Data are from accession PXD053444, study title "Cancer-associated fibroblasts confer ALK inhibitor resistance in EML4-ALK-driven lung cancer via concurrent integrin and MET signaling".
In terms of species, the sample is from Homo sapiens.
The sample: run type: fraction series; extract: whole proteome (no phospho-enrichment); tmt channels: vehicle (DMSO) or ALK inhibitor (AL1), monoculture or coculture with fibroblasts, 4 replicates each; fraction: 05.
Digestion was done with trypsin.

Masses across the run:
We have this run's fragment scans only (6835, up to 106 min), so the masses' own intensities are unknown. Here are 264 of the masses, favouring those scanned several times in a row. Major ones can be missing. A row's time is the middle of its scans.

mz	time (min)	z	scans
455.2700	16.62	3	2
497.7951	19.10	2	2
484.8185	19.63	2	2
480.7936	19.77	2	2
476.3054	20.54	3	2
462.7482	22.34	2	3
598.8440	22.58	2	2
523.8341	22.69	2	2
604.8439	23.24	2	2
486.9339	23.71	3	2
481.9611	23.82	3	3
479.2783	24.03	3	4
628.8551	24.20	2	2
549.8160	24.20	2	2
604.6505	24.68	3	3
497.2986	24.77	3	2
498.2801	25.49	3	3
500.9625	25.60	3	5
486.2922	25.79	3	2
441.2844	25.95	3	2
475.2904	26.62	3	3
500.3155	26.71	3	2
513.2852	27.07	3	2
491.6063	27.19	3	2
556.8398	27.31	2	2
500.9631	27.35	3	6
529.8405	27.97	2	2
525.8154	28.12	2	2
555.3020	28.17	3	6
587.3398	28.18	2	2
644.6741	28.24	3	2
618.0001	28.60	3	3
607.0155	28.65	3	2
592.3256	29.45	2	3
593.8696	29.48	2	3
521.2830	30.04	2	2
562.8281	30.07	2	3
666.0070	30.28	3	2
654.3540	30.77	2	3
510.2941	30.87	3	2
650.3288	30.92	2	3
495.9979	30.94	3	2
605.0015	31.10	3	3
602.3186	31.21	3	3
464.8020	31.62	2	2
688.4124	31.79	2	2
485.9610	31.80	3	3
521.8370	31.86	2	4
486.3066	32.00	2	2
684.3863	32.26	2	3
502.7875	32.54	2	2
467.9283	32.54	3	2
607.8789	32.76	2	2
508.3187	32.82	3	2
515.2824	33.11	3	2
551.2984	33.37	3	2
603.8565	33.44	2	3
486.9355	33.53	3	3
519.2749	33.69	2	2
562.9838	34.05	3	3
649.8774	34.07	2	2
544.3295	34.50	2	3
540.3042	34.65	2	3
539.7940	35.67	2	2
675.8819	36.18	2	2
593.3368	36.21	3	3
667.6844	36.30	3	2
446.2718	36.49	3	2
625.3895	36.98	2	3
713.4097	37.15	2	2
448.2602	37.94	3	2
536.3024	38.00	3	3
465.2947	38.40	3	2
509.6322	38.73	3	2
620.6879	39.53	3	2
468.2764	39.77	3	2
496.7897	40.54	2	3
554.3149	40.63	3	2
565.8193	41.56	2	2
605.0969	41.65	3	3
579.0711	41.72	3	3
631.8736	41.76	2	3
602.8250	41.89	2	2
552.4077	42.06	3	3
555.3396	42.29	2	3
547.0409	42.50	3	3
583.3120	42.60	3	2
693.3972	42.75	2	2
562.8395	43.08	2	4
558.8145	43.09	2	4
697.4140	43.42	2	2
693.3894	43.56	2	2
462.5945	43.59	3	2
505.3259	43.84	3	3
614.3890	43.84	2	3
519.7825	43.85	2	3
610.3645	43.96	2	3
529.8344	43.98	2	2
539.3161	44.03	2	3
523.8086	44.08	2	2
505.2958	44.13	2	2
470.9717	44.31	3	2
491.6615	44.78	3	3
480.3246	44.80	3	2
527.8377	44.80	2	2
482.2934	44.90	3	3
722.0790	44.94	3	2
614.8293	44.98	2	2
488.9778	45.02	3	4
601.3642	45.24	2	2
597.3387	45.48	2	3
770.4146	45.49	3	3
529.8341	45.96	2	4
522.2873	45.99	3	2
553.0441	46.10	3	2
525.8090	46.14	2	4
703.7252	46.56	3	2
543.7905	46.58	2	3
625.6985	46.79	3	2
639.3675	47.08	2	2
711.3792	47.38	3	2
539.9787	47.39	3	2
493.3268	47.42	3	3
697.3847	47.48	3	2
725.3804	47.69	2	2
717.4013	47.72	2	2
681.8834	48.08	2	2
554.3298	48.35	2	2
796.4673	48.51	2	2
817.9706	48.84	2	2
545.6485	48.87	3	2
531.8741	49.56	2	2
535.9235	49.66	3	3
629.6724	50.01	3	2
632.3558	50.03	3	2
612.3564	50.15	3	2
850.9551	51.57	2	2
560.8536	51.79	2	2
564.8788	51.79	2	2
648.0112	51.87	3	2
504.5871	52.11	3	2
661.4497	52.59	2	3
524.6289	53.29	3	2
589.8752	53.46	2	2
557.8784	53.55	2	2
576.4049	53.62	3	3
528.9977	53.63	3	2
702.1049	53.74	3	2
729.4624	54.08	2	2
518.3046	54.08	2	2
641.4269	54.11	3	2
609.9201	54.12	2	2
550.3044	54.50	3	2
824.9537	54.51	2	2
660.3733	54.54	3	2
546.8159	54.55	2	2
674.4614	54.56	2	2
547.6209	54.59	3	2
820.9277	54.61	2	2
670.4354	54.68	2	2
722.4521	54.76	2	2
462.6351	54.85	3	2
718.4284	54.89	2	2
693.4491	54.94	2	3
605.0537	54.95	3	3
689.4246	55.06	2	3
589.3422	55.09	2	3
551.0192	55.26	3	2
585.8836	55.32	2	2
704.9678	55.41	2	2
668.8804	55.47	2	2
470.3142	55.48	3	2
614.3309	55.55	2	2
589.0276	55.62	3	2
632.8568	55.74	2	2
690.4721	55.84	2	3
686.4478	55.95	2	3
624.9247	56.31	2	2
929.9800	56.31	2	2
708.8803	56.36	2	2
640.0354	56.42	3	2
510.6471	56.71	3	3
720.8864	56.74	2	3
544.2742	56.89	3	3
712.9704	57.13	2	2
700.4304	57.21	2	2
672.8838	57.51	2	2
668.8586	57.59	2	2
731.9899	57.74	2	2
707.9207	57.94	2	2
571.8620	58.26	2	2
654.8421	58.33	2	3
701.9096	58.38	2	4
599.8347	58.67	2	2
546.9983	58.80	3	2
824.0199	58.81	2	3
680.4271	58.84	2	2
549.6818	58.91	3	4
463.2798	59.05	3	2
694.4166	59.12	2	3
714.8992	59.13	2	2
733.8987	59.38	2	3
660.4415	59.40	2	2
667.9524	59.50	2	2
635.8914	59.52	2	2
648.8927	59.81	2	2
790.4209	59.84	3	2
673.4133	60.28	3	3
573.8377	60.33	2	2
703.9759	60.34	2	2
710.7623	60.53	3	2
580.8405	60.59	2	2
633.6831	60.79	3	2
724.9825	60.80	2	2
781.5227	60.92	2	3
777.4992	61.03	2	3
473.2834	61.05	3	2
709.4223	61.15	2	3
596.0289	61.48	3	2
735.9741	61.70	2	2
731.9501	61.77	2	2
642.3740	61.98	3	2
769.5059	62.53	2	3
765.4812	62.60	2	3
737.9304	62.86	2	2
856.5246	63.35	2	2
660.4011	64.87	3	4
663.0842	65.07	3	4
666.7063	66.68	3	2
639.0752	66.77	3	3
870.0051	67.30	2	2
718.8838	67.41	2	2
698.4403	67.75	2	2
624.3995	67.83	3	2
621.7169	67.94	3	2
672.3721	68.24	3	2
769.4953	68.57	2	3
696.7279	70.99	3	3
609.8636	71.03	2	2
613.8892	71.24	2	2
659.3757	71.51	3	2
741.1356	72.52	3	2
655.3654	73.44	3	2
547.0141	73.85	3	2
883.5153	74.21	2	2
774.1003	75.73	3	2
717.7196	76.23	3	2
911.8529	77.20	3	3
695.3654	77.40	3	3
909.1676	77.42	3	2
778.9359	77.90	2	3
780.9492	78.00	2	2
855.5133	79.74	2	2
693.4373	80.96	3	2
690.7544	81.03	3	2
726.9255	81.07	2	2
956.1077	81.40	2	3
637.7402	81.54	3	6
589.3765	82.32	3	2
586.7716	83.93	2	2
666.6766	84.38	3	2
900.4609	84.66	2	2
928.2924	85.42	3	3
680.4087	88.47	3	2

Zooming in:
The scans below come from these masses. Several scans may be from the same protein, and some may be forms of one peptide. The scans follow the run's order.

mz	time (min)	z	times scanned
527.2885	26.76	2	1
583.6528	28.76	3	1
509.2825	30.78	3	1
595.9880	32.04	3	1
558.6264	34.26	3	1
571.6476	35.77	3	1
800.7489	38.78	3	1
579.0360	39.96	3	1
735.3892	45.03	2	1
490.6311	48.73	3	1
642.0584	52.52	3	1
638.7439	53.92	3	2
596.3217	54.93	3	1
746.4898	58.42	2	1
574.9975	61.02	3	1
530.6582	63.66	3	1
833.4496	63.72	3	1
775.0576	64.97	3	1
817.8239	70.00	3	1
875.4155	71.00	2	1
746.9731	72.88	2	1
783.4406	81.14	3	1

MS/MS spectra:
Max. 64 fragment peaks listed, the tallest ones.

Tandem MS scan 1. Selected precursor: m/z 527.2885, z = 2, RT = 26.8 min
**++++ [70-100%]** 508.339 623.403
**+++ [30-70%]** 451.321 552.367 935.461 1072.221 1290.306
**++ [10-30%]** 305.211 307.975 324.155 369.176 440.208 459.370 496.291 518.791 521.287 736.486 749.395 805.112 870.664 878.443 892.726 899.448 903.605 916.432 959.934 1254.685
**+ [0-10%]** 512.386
Candidates, best first: unidentified

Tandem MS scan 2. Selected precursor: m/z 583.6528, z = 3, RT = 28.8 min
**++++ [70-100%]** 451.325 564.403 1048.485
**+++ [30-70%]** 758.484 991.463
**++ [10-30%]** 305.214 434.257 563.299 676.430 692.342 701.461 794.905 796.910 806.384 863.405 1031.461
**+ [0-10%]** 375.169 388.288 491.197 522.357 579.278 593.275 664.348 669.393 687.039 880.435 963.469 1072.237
Candidates, best first:
#1 (+304.21)-EEENGQGHLK(+304.21), probability 0.99
Protein: Phosphorylated adapter RNA export protein (PHAX, Q9H814)
Peak identities:
  564.403 y(2) +LK(+304.21)
  701.461 y(3) +H
  758.484 y(4) +G
  434.257 b(1) +(+304.21)-E
  563.299 b(2) +E
  692.342 b(3) +E
  806.384 b(4) +N
  863.405 b(5) +G
  991.463 b(6) +Q
  1048.485 b(7) +G
  593.275 b(8)++ +H
  1031.461 b(7)-NH3
  664.348 a(3)
  963.469 a(6)
  305.214 tag ion

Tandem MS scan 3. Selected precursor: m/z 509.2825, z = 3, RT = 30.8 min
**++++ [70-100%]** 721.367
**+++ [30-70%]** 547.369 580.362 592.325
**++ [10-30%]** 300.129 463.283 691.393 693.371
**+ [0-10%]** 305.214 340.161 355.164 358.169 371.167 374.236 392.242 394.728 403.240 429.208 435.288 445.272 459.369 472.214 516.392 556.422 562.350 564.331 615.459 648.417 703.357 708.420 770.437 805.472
Candidates, best first:
#1 (+304.21)-SAEEPQEK(+304.21), probability 0.99
Protein: Nuclear autoantigenic sperm protein (NASP, P49321)
Peak identities:
  580.362 y(2) +EK(+304.21)
  708.420 y(3) +Q
  805.472 y(4) +P
  403.240 y(4)++
  392.242 b(1) +(+304.21)-S
  463.283 b(2) +A
  592.325 b(3) +E
  721.367 b(4) +E
  562.350 y(2)-H2O
  691.393 y(3)-NH3
  394.728 y(4)-NH3++
  445.272 b(2)-H2O
  703.357 b(4)-H2O
  435.288 a(2)
  564.331 a(3)
  693.371 a(4)
  355.164 internal EPQ
  305.214 tag ion

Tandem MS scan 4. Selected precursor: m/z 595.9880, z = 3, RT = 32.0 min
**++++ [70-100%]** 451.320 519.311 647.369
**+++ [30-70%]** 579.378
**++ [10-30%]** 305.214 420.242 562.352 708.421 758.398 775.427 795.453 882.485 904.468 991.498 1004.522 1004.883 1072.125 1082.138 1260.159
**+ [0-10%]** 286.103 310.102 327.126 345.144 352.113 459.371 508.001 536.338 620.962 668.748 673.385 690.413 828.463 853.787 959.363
Candidates, best first:
#1 (+304.21)-DVQQESSEQK(+304.21), probability 0.99
Protein: Biorientation of chromosomes in cell division protein 1-like 1 (BOD1L1, Q8NFC6)
Peak identities:
  451.320 y(1) +K(+304.21)
  579.378 y(2) +Q
  708.421 y(3) +E
  795.453 y(4) +S
  882.485 y(5) +S
  420.242 b(1) +(+304.21)-D
  519.311 b(2) +V
  647.369 b(3) +Q
  775.427 b(4) +Q
  904.468 b(5) +E
  991.498 b(6) +S
  562.352 y(2)-NH3
  690.413 y(3)-H2O
  758.398 b(4)-NH3
  305.214 tag ion

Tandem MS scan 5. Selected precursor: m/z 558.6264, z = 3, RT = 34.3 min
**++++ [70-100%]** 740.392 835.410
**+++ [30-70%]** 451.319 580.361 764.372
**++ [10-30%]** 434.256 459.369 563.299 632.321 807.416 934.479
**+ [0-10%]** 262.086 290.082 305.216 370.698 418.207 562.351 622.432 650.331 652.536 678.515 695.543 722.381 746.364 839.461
Candidates, best first:
#1 (+304.21)-EESNAVC(+57.02)EK(+304.21), probability 0.99
Protein: Alpha-2-macroglobulin (A2M, Q7SIH1, Bos taurus), a common contaminant
Peak identities:
  451.319 y(1) +K(+304.21)
  580.361 y(2) +E
  740.392 y(3) +C(+57.02)
  370.698 y(3)++
  839.461 y(4) +V
  434.256 b(1) +(+304.21)-E
  563.299 b(2) +E
  650.331 b(3) +S
  764.372 b(4) +N
  835.410 b(5) +A
  934.479 b(6) +V
  562.351 y(2)-H2O
  722.381 y(3)-H2O
  632.321 b(3)-H2O
  746.364 b(4)-H2O
  807.416 a(5)
  262.086 internal C(+57.02)E-CO
  290.082 internal C(+57.02)E
  305.216 tag ion

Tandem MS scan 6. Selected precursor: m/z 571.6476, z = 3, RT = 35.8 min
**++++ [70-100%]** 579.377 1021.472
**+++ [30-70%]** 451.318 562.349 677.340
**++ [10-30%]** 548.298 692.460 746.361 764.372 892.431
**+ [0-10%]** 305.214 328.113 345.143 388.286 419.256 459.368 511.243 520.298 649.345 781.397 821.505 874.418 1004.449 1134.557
Candidates, best first:
#1 (+304.21)-NEESQEIQK(+304.21), probability 0.99
Protein: Rho-associated protein kinase 2 (ROCK2, O75116)
Peak identities:
  451.318 y(1) +K(+304.21)
  579.377 y(2) +Q
  692.460 y(3) +I
  821.505 y(4) +E
  419.256 b(1) +(+304.21)-N
  548.298 b(2) +E
  677.340 b(3) +E
  764.372 b(4) +S
  892.431 b(5) +Q
  1021.472 b(6) +E
  1134.557 b(7) +I
  562.349 y(2)-NH3
  746.361 b(4)-H2O
  874.418 b(5)-H2O
  1004.449 b(6)-NH3
  520.298 a(2)
  649.345 a(3)
  305.214 tag ion

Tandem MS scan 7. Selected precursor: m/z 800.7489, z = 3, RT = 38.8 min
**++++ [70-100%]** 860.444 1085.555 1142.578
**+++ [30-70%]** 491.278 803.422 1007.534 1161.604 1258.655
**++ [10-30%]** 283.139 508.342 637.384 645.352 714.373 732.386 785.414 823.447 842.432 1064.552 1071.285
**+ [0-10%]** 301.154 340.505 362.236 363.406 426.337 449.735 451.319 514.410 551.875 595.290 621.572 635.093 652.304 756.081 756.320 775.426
Candidates, best first:
#1 (+304.21)-GEPGSAGPQGPPGPSGEEGK(+304.21), probability 0.99
Protein: Collagen alpha-2(I) chain (COL1A2, P08123)
Peak identities:
  451.319 y(1) +K(+304.21)
  508.342 y(2) +G
  637.384 y(3) +E
  823.447 y(5) +GE
  1007.534 y(7) +PS
  1064.552 y(8) +G
  1161.604 y(9) +P
  1258.655 y(10) +P
  362.236 b(1) +(+304.21)-G
  491.278 b(2) +E
  645.352 b(4) +PG
  732.386 b(5) +S
  803.422 b(6) +A
  860.444 b(7) +G
  1085.555 b(9) +PQ
  1142.578 b(10) +G
  714.373 b(5)-H2O
  785.414 b(6)-H2O
  842.432 b(7)-H2O
  775.426 a(6)
  283.139 internal GPQ

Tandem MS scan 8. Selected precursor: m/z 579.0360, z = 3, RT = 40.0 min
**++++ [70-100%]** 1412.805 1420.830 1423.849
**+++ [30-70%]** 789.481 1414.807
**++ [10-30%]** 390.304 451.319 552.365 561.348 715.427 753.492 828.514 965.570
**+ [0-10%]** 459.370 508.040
Candidates, best first:
#1 (+304.21)-IPVRHLYTK(+304.21), probability 0.99
Protein: Heterogeneous nuclear ribonucleoprotein U (HNRNPU, Q00839)
Peak identities:
  451.319 y(1) +K(+304.21)
  552.365 y(2) +T
  715.427 y(3) +Y
  828.514 y(4) +L
  965.570 y(5) +H
  561.348 y(6)++ +R
  753.492 b(4)-NH3
  390.304 a(1)

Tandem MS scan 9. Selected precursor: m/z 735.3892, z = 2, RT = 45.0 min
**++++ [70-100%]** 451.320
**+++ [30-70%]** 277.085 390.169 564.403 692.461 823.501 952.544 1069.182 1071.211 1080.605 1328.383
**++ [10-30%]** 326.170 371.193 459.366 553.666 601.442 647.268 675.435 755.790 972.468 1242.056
Candidates, best first:
#1 M(+15.99)ELQEMQLK(+304.21), probability 0.50
#2 M(+15.99)EIQEMQLK(+304.21), probability 0.50
I/L variants: identical fragment masses.
Protein: Tropomyosin beta chain (TPM2, P07951) (or a close relative)
Peak identities for the first candidate:
  451.320 y(1) +K(+304.21)
  564.403 y(2) +L
  692.461 y(3) +Q
  823.501 y(4) +M
  952.544 y(5) +E
  1080.605 y(6) +Q
  277.085 b(2) +M(+15.99)E
  390.169 b(3) +L
  647.268 b(5) +QE
  675.435 y(3)-NH3
  326.170 b(3)-CH4SO
  371.193 internal ELQ

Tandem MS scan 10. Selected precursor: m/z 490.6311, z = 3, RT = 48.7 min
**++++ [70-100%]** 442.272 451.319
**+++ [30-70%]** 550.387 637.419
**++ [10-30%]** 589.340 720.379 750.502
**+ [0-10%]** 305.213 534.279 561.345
Candidates, best first:
#1 (+304.21)-HFMLSVK(+304.21), probability 0.99
Protein: Recombining binding protein suppressor of hairless (RBPJ, Q06330)
Peak identities:
  451.319 y(1) +K(+304.21)
  550.387 y(2) +V
  637.419 y(3) +S
  750.502 y(4) +L
  442.272 b(1) +(+304.21)-H
  589.340 b(2) +F
  720.379 b(3) +M
  561.345 a(2)
  305.213 tag ion

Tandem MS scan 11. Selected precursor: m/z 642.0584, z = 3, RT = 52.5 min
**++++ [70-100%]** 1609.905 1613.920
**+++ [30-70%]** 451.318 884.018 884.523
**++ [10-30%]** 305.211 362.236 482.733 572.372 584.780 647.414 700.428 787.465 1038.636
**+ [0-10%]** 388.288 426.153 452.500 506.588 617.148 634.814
Candidates, best first:
#1 (+304.21)-GPLQSVQVFGRK(+304.21), probability 0.99
Protein: Small ribosomal subunit protein uS9 (RPS16, P62249)
Peak identities:
  451.318 y(1) +K(+304.21)
  1038.636 y(6)
  362.236 b(1) +(+304.21)-G
  572.372 b(3) +PL
  700.428 b(4) +Q
  787.465 b(5) +S
  647.414 y(3)-NH3
  305.211 tag ion

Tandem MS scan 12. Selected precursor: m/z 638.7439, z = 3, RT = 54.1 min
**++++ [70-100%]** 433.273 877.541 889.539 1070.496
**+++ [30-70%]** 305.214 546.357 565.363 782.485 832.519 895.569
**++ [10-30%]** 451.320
Candidates, best first:
#1 (+304.21)-QIPRILGPGLNK(+304.21), probability 0.99
Protein: Large ribosomal subunit protein uL1 (RPL10A, P62906)
Peak identities:
  451.320 y(1) +K(+304.21)
  565.363 y(2) +N
  832.519 y(5) +PGL
  889.539 y(6) +G
  433.273 b(1) +(+304.21)-Q
  546.357 b(2) +I
  782.485 b(4)-NH3
  895.569 b(5)-NH3
  305.214 tag ion

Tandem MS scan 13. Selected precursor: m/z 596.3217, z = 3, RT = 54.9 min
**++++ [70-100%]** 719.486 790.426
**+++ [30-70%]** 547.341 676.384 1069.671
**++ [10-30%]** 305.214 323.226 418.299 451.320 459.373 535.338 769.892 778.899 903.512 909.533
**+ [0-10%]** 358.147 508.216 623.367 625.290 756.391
Candidates, best first:
#1 (+304.21)-LEENLQETHSAVL, probability 0.99
Protein: Solute carrier family 35 member F2 (SLC35F2, Q8IXU6)
Peak identities:
  756.391 y(7)
  418.299 b(1) +(+304.21)-L
  547.341 b(2) +E
  676.384 b(3) +E
  790.426 b(4) +N
  903.512 b(5) +L
  778.899 b(11)++
  769.892 b(11)-H2O++
  305.214 tag ion

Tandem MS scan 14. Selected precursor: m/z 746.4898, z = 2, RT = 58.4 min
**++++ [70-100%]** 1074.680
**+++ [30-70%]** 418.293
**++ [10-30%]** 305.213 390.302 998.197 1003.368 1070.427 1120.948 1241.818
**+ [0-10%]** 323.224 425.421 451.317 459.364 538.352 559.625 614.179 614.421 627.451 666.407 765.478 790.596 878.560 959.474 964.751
Candidates, best first:
#1 (+304.21)-IPVLVQSK(+304.21), probability 0.99
Protein: GTP-binding protein 1 (GTPBP1, O00178)
Peak identities:
  451.317 y(1) +K(+304.21)
  538.352 y(2) +S
  666.407 y(3) +Q
  765.478 y(4) +V
  878.560 y(5) +L
  1074.680 y(7) +PV
  418.293 b(1) +(+304.21)-I
  614.421 b(3) +PV
  390.302 a(1)
  305.213 tag ion

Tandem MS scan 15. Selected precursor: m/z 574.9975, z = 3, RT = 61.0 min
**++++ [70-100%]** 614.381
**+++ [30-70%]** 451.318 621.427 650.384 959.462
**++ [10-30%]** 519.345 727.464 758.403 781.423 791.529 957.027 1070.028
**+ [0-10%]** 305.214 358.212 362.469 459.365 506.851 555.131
Candidates, best first:
#1 (+304.21)-TLMMNTLYK(+304.21), probability 0.99
Protein: Inner nuclear membrane protein Man1 (LEMD3, Q9Y2U8)
Peak identities:
  451.318 y(1) +K(+304.21)
  614.381 y(2) +Y
  727.464 y(3) +L
  519.345 b(2) +(+304.21)-TL
  650.384 b(3) +M
  781.423 b(4) +M
  305.214 tag ion

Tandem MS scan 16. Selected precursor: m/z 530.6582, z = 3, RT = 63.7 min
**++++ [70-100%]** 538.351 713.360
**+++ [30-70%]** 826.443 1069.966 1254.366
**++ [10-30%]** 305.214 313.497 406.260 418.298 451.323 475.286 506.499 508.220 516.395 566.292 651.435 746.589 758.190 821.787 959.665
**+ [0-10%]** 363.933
Candidates, best first:
#1 (+304.21)-TC(+57.02)FIILSK(+304.21), probability 0.99
Protein: Exportin-T (XPOT, O43592)
Peak identities:
  451.323 y(1) +K(+304.21)
  538.351 y(2) +S
  651.435 y(3) +L
  406.260 b(1) +(+304.21)-T
  566.292 b(2) +C(+57.02)
  713.360 b(3) +F
  826.443 b(4) +I
  305.214 tag ion

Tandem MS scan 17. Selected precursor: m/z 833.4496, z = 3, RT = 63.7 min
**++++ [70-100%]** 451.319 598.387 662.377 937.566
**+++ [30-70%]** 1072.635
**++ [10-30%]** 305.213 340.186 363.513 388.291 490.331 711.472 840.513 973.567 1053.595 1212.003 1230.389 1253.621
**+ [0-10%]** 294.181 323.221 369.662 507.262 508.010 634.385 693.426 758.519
Candidates, best first: unidentified

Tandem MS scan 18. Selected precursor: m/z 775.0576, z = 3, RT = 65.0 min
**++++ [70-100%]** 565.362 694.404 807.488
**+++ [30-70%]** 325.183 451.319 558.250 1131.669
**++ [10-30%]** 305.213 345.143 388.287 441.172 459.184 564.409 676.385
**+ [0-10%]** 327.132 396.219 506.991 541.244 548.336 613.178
Candidates, best first: not identified

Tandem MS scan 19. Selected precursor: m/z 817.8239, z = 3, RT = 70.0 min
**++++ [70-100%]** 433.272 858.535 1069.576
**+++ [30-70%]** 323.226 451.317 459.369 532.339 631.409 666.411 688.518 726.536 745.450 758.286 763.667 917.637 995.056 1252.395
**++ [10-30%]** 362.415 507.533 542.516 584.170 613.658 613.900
Candidates, best first:
#1 (+304.21)-QVVNIPSFIVRLDSQK(+304.21), probability 0.90
Protein: Small ribosomal subunit protein uS4 (RPS9, P46781)
Peak identities:
  451.317 y(1) +K(+304.21)
  666.411 y(3) +SQ
  433.272 b(1) +(+304.21)-Q
  532.339 b(2) +V
  631.409 b(3) +V
  745.450 b(4) +N
  858.535 b(5) +I

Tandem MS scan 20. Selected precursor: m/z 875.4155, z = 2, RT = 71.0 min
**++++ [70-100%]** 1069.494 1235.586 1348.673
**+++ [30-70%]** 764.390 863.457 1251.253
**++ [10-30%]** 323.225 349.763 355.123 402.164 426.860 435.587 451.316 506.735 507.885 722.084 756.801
Candidates, best first:
#1 (+304.21)-ESGWVENEIYGY, probability 0.90
Protein: Layilin (LAYN, Q6UX15)
Peak identities:
  402.164 y(3) +YGY
  764.390 b(4)
  863.457 b(5) +V
  1235.586 b(8) +ENE
  1348.673 b(9) +I

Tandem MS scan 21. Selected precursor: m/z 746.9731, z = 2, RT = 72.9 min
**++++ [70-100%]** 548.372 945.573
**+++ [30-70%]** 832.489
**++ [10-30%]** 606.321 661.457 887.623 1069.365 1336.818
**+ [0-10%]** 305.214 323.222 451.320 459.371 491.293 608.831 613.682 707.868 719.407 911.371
Candidates, best first:
#1 (+304.21)-WDLLIPK(+304.21), probability 0.99
Protein: Transient receptor potential cation channel subfamily V member 2 (TRPV2, Q9Y5S1)
Peak identities:
  451.320 y(1) +K(+304.21)
  548.372 y(2) +P
  661.457 y(3) +I
  887.623 y(5) +LL
  491.293 b(1) +(+304.21)-W
  606.321 b(2) +D
  719.407 b(3) +L
  832.489 b(4) +L
  945.573 b(5) +I
  305.214 tag ion

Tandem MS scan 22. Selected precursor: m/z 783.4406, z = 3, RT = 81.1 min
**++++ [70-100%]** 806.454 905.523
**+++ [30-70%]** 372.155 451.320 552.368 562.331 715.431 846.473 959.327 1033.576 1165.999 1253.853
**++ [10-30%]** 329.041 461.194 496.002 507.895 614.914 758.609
Candidates, best first:
#1 (+304.21)-WAPFVQENLLMYTK(+304.21), probability 0.99
Protein: Sphingomyelin phosphodiesterase 4 (SMPD4, Q9NXE4)
Peak identities:
  451.320 y(1) +K(+304.21)
  552.368 y(2) +T
  715.431 y(3) +Y
  846.473 y(4) +M
  562.331 b(2) +(+304.21)-WA
  806.454 b(4) +PF
  905.523 b(5) +V
  1033.576 b(6) +Q

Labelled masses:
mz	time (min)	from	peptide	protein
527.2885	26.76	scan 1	not assigned	-
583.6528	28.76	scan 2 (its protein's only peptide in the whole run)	(+304.21)-EEENGQGHLK(+304.21)	PHAX (rests on one peptide)
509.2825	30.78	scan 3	(+304.21)-SAEEPQEK(+304.21)	NASP
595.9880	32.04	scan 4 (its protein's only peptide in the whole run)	(+304.21)-DVQQESSEQK(+304.21)	BOD1L1 (rests on one peptide)
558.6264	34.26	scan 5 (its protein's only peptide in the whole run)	(+304.21)-EESNAVC(+57.02)EK(+304.21)	A2M of Bos taurus, a contaminant (rests on one peptide)
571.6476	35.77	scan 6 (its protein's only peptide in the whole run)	(+304.21)-NEESQEIQK(+304.21)	ROCK2 (rests on one peptide)
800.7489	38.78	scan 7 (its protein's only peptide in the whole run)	(+304.21)-GEPGSAGPQGPPGPSGEEGK(+304.21)	COL1A2 (rests on one peptide)
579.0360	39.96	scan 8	(+304.21)-IPVRHLYTK(+304.21)	HNRNPU
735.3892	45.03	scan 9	M(+15.99)ELQEMQLK(+304.21) (I or L uncertain)	TPM2 (or a close relative)
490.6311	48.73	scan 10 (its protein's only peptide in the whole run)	(+304.21)-HFMLSVK(+304.21)	RBPJ (rests on one peptide)
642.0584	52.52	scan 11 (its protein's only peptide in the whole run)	(+304.21)-GPLQSVQVFGRK(+304.21)	RPS16 (rests on one peptide)
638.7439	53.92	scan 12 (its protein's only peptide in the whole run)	(+304.21)-QIPRILGPGLNK(+304.21)	RPL10A (rests on one peptide)
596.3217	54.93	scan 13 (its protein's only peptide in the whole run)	(+304.21)-LEENLQETHSAVL	SLC35F2 (rests on one peptide)
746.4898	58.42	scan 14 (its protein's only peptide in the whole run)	(+304.21)-IPVLVQSK(+304.21)	GTPBP1 (rests on one peptide)
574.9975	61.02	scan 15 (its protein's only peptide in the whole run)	(+304.21)-TLMMNTLYK(+304.21)	LEMD3 (rests on one peptide)
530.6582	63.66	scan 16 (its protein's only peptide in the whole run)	(+304.21)-TC(+57.02)FIILSK(+304.21)	XPOT (rests on one peptide)
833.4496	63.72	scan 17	not assigned	-
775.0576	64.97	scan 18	not assigned	-
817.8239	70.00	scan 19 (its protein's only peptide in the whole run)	(+304.21)-QVVNIPSFIVRLDSQK(+304.21)	RPS9 (rests on one peptide)
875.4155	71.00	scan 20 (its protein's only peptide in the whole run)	(+304.21)-ESGWVENEIYGY	LAYN (rests on one peptide)
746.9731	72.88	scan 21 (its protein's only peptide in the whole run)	(+304.21)-WDLLIPK(+304.21)	TRPV2 (rests on one peptide)
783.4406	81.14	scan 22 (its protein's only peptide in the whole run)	(+304.21)-WAPFVQENLLMYTK(+304.21)	SMPD4 (rests on one peptide)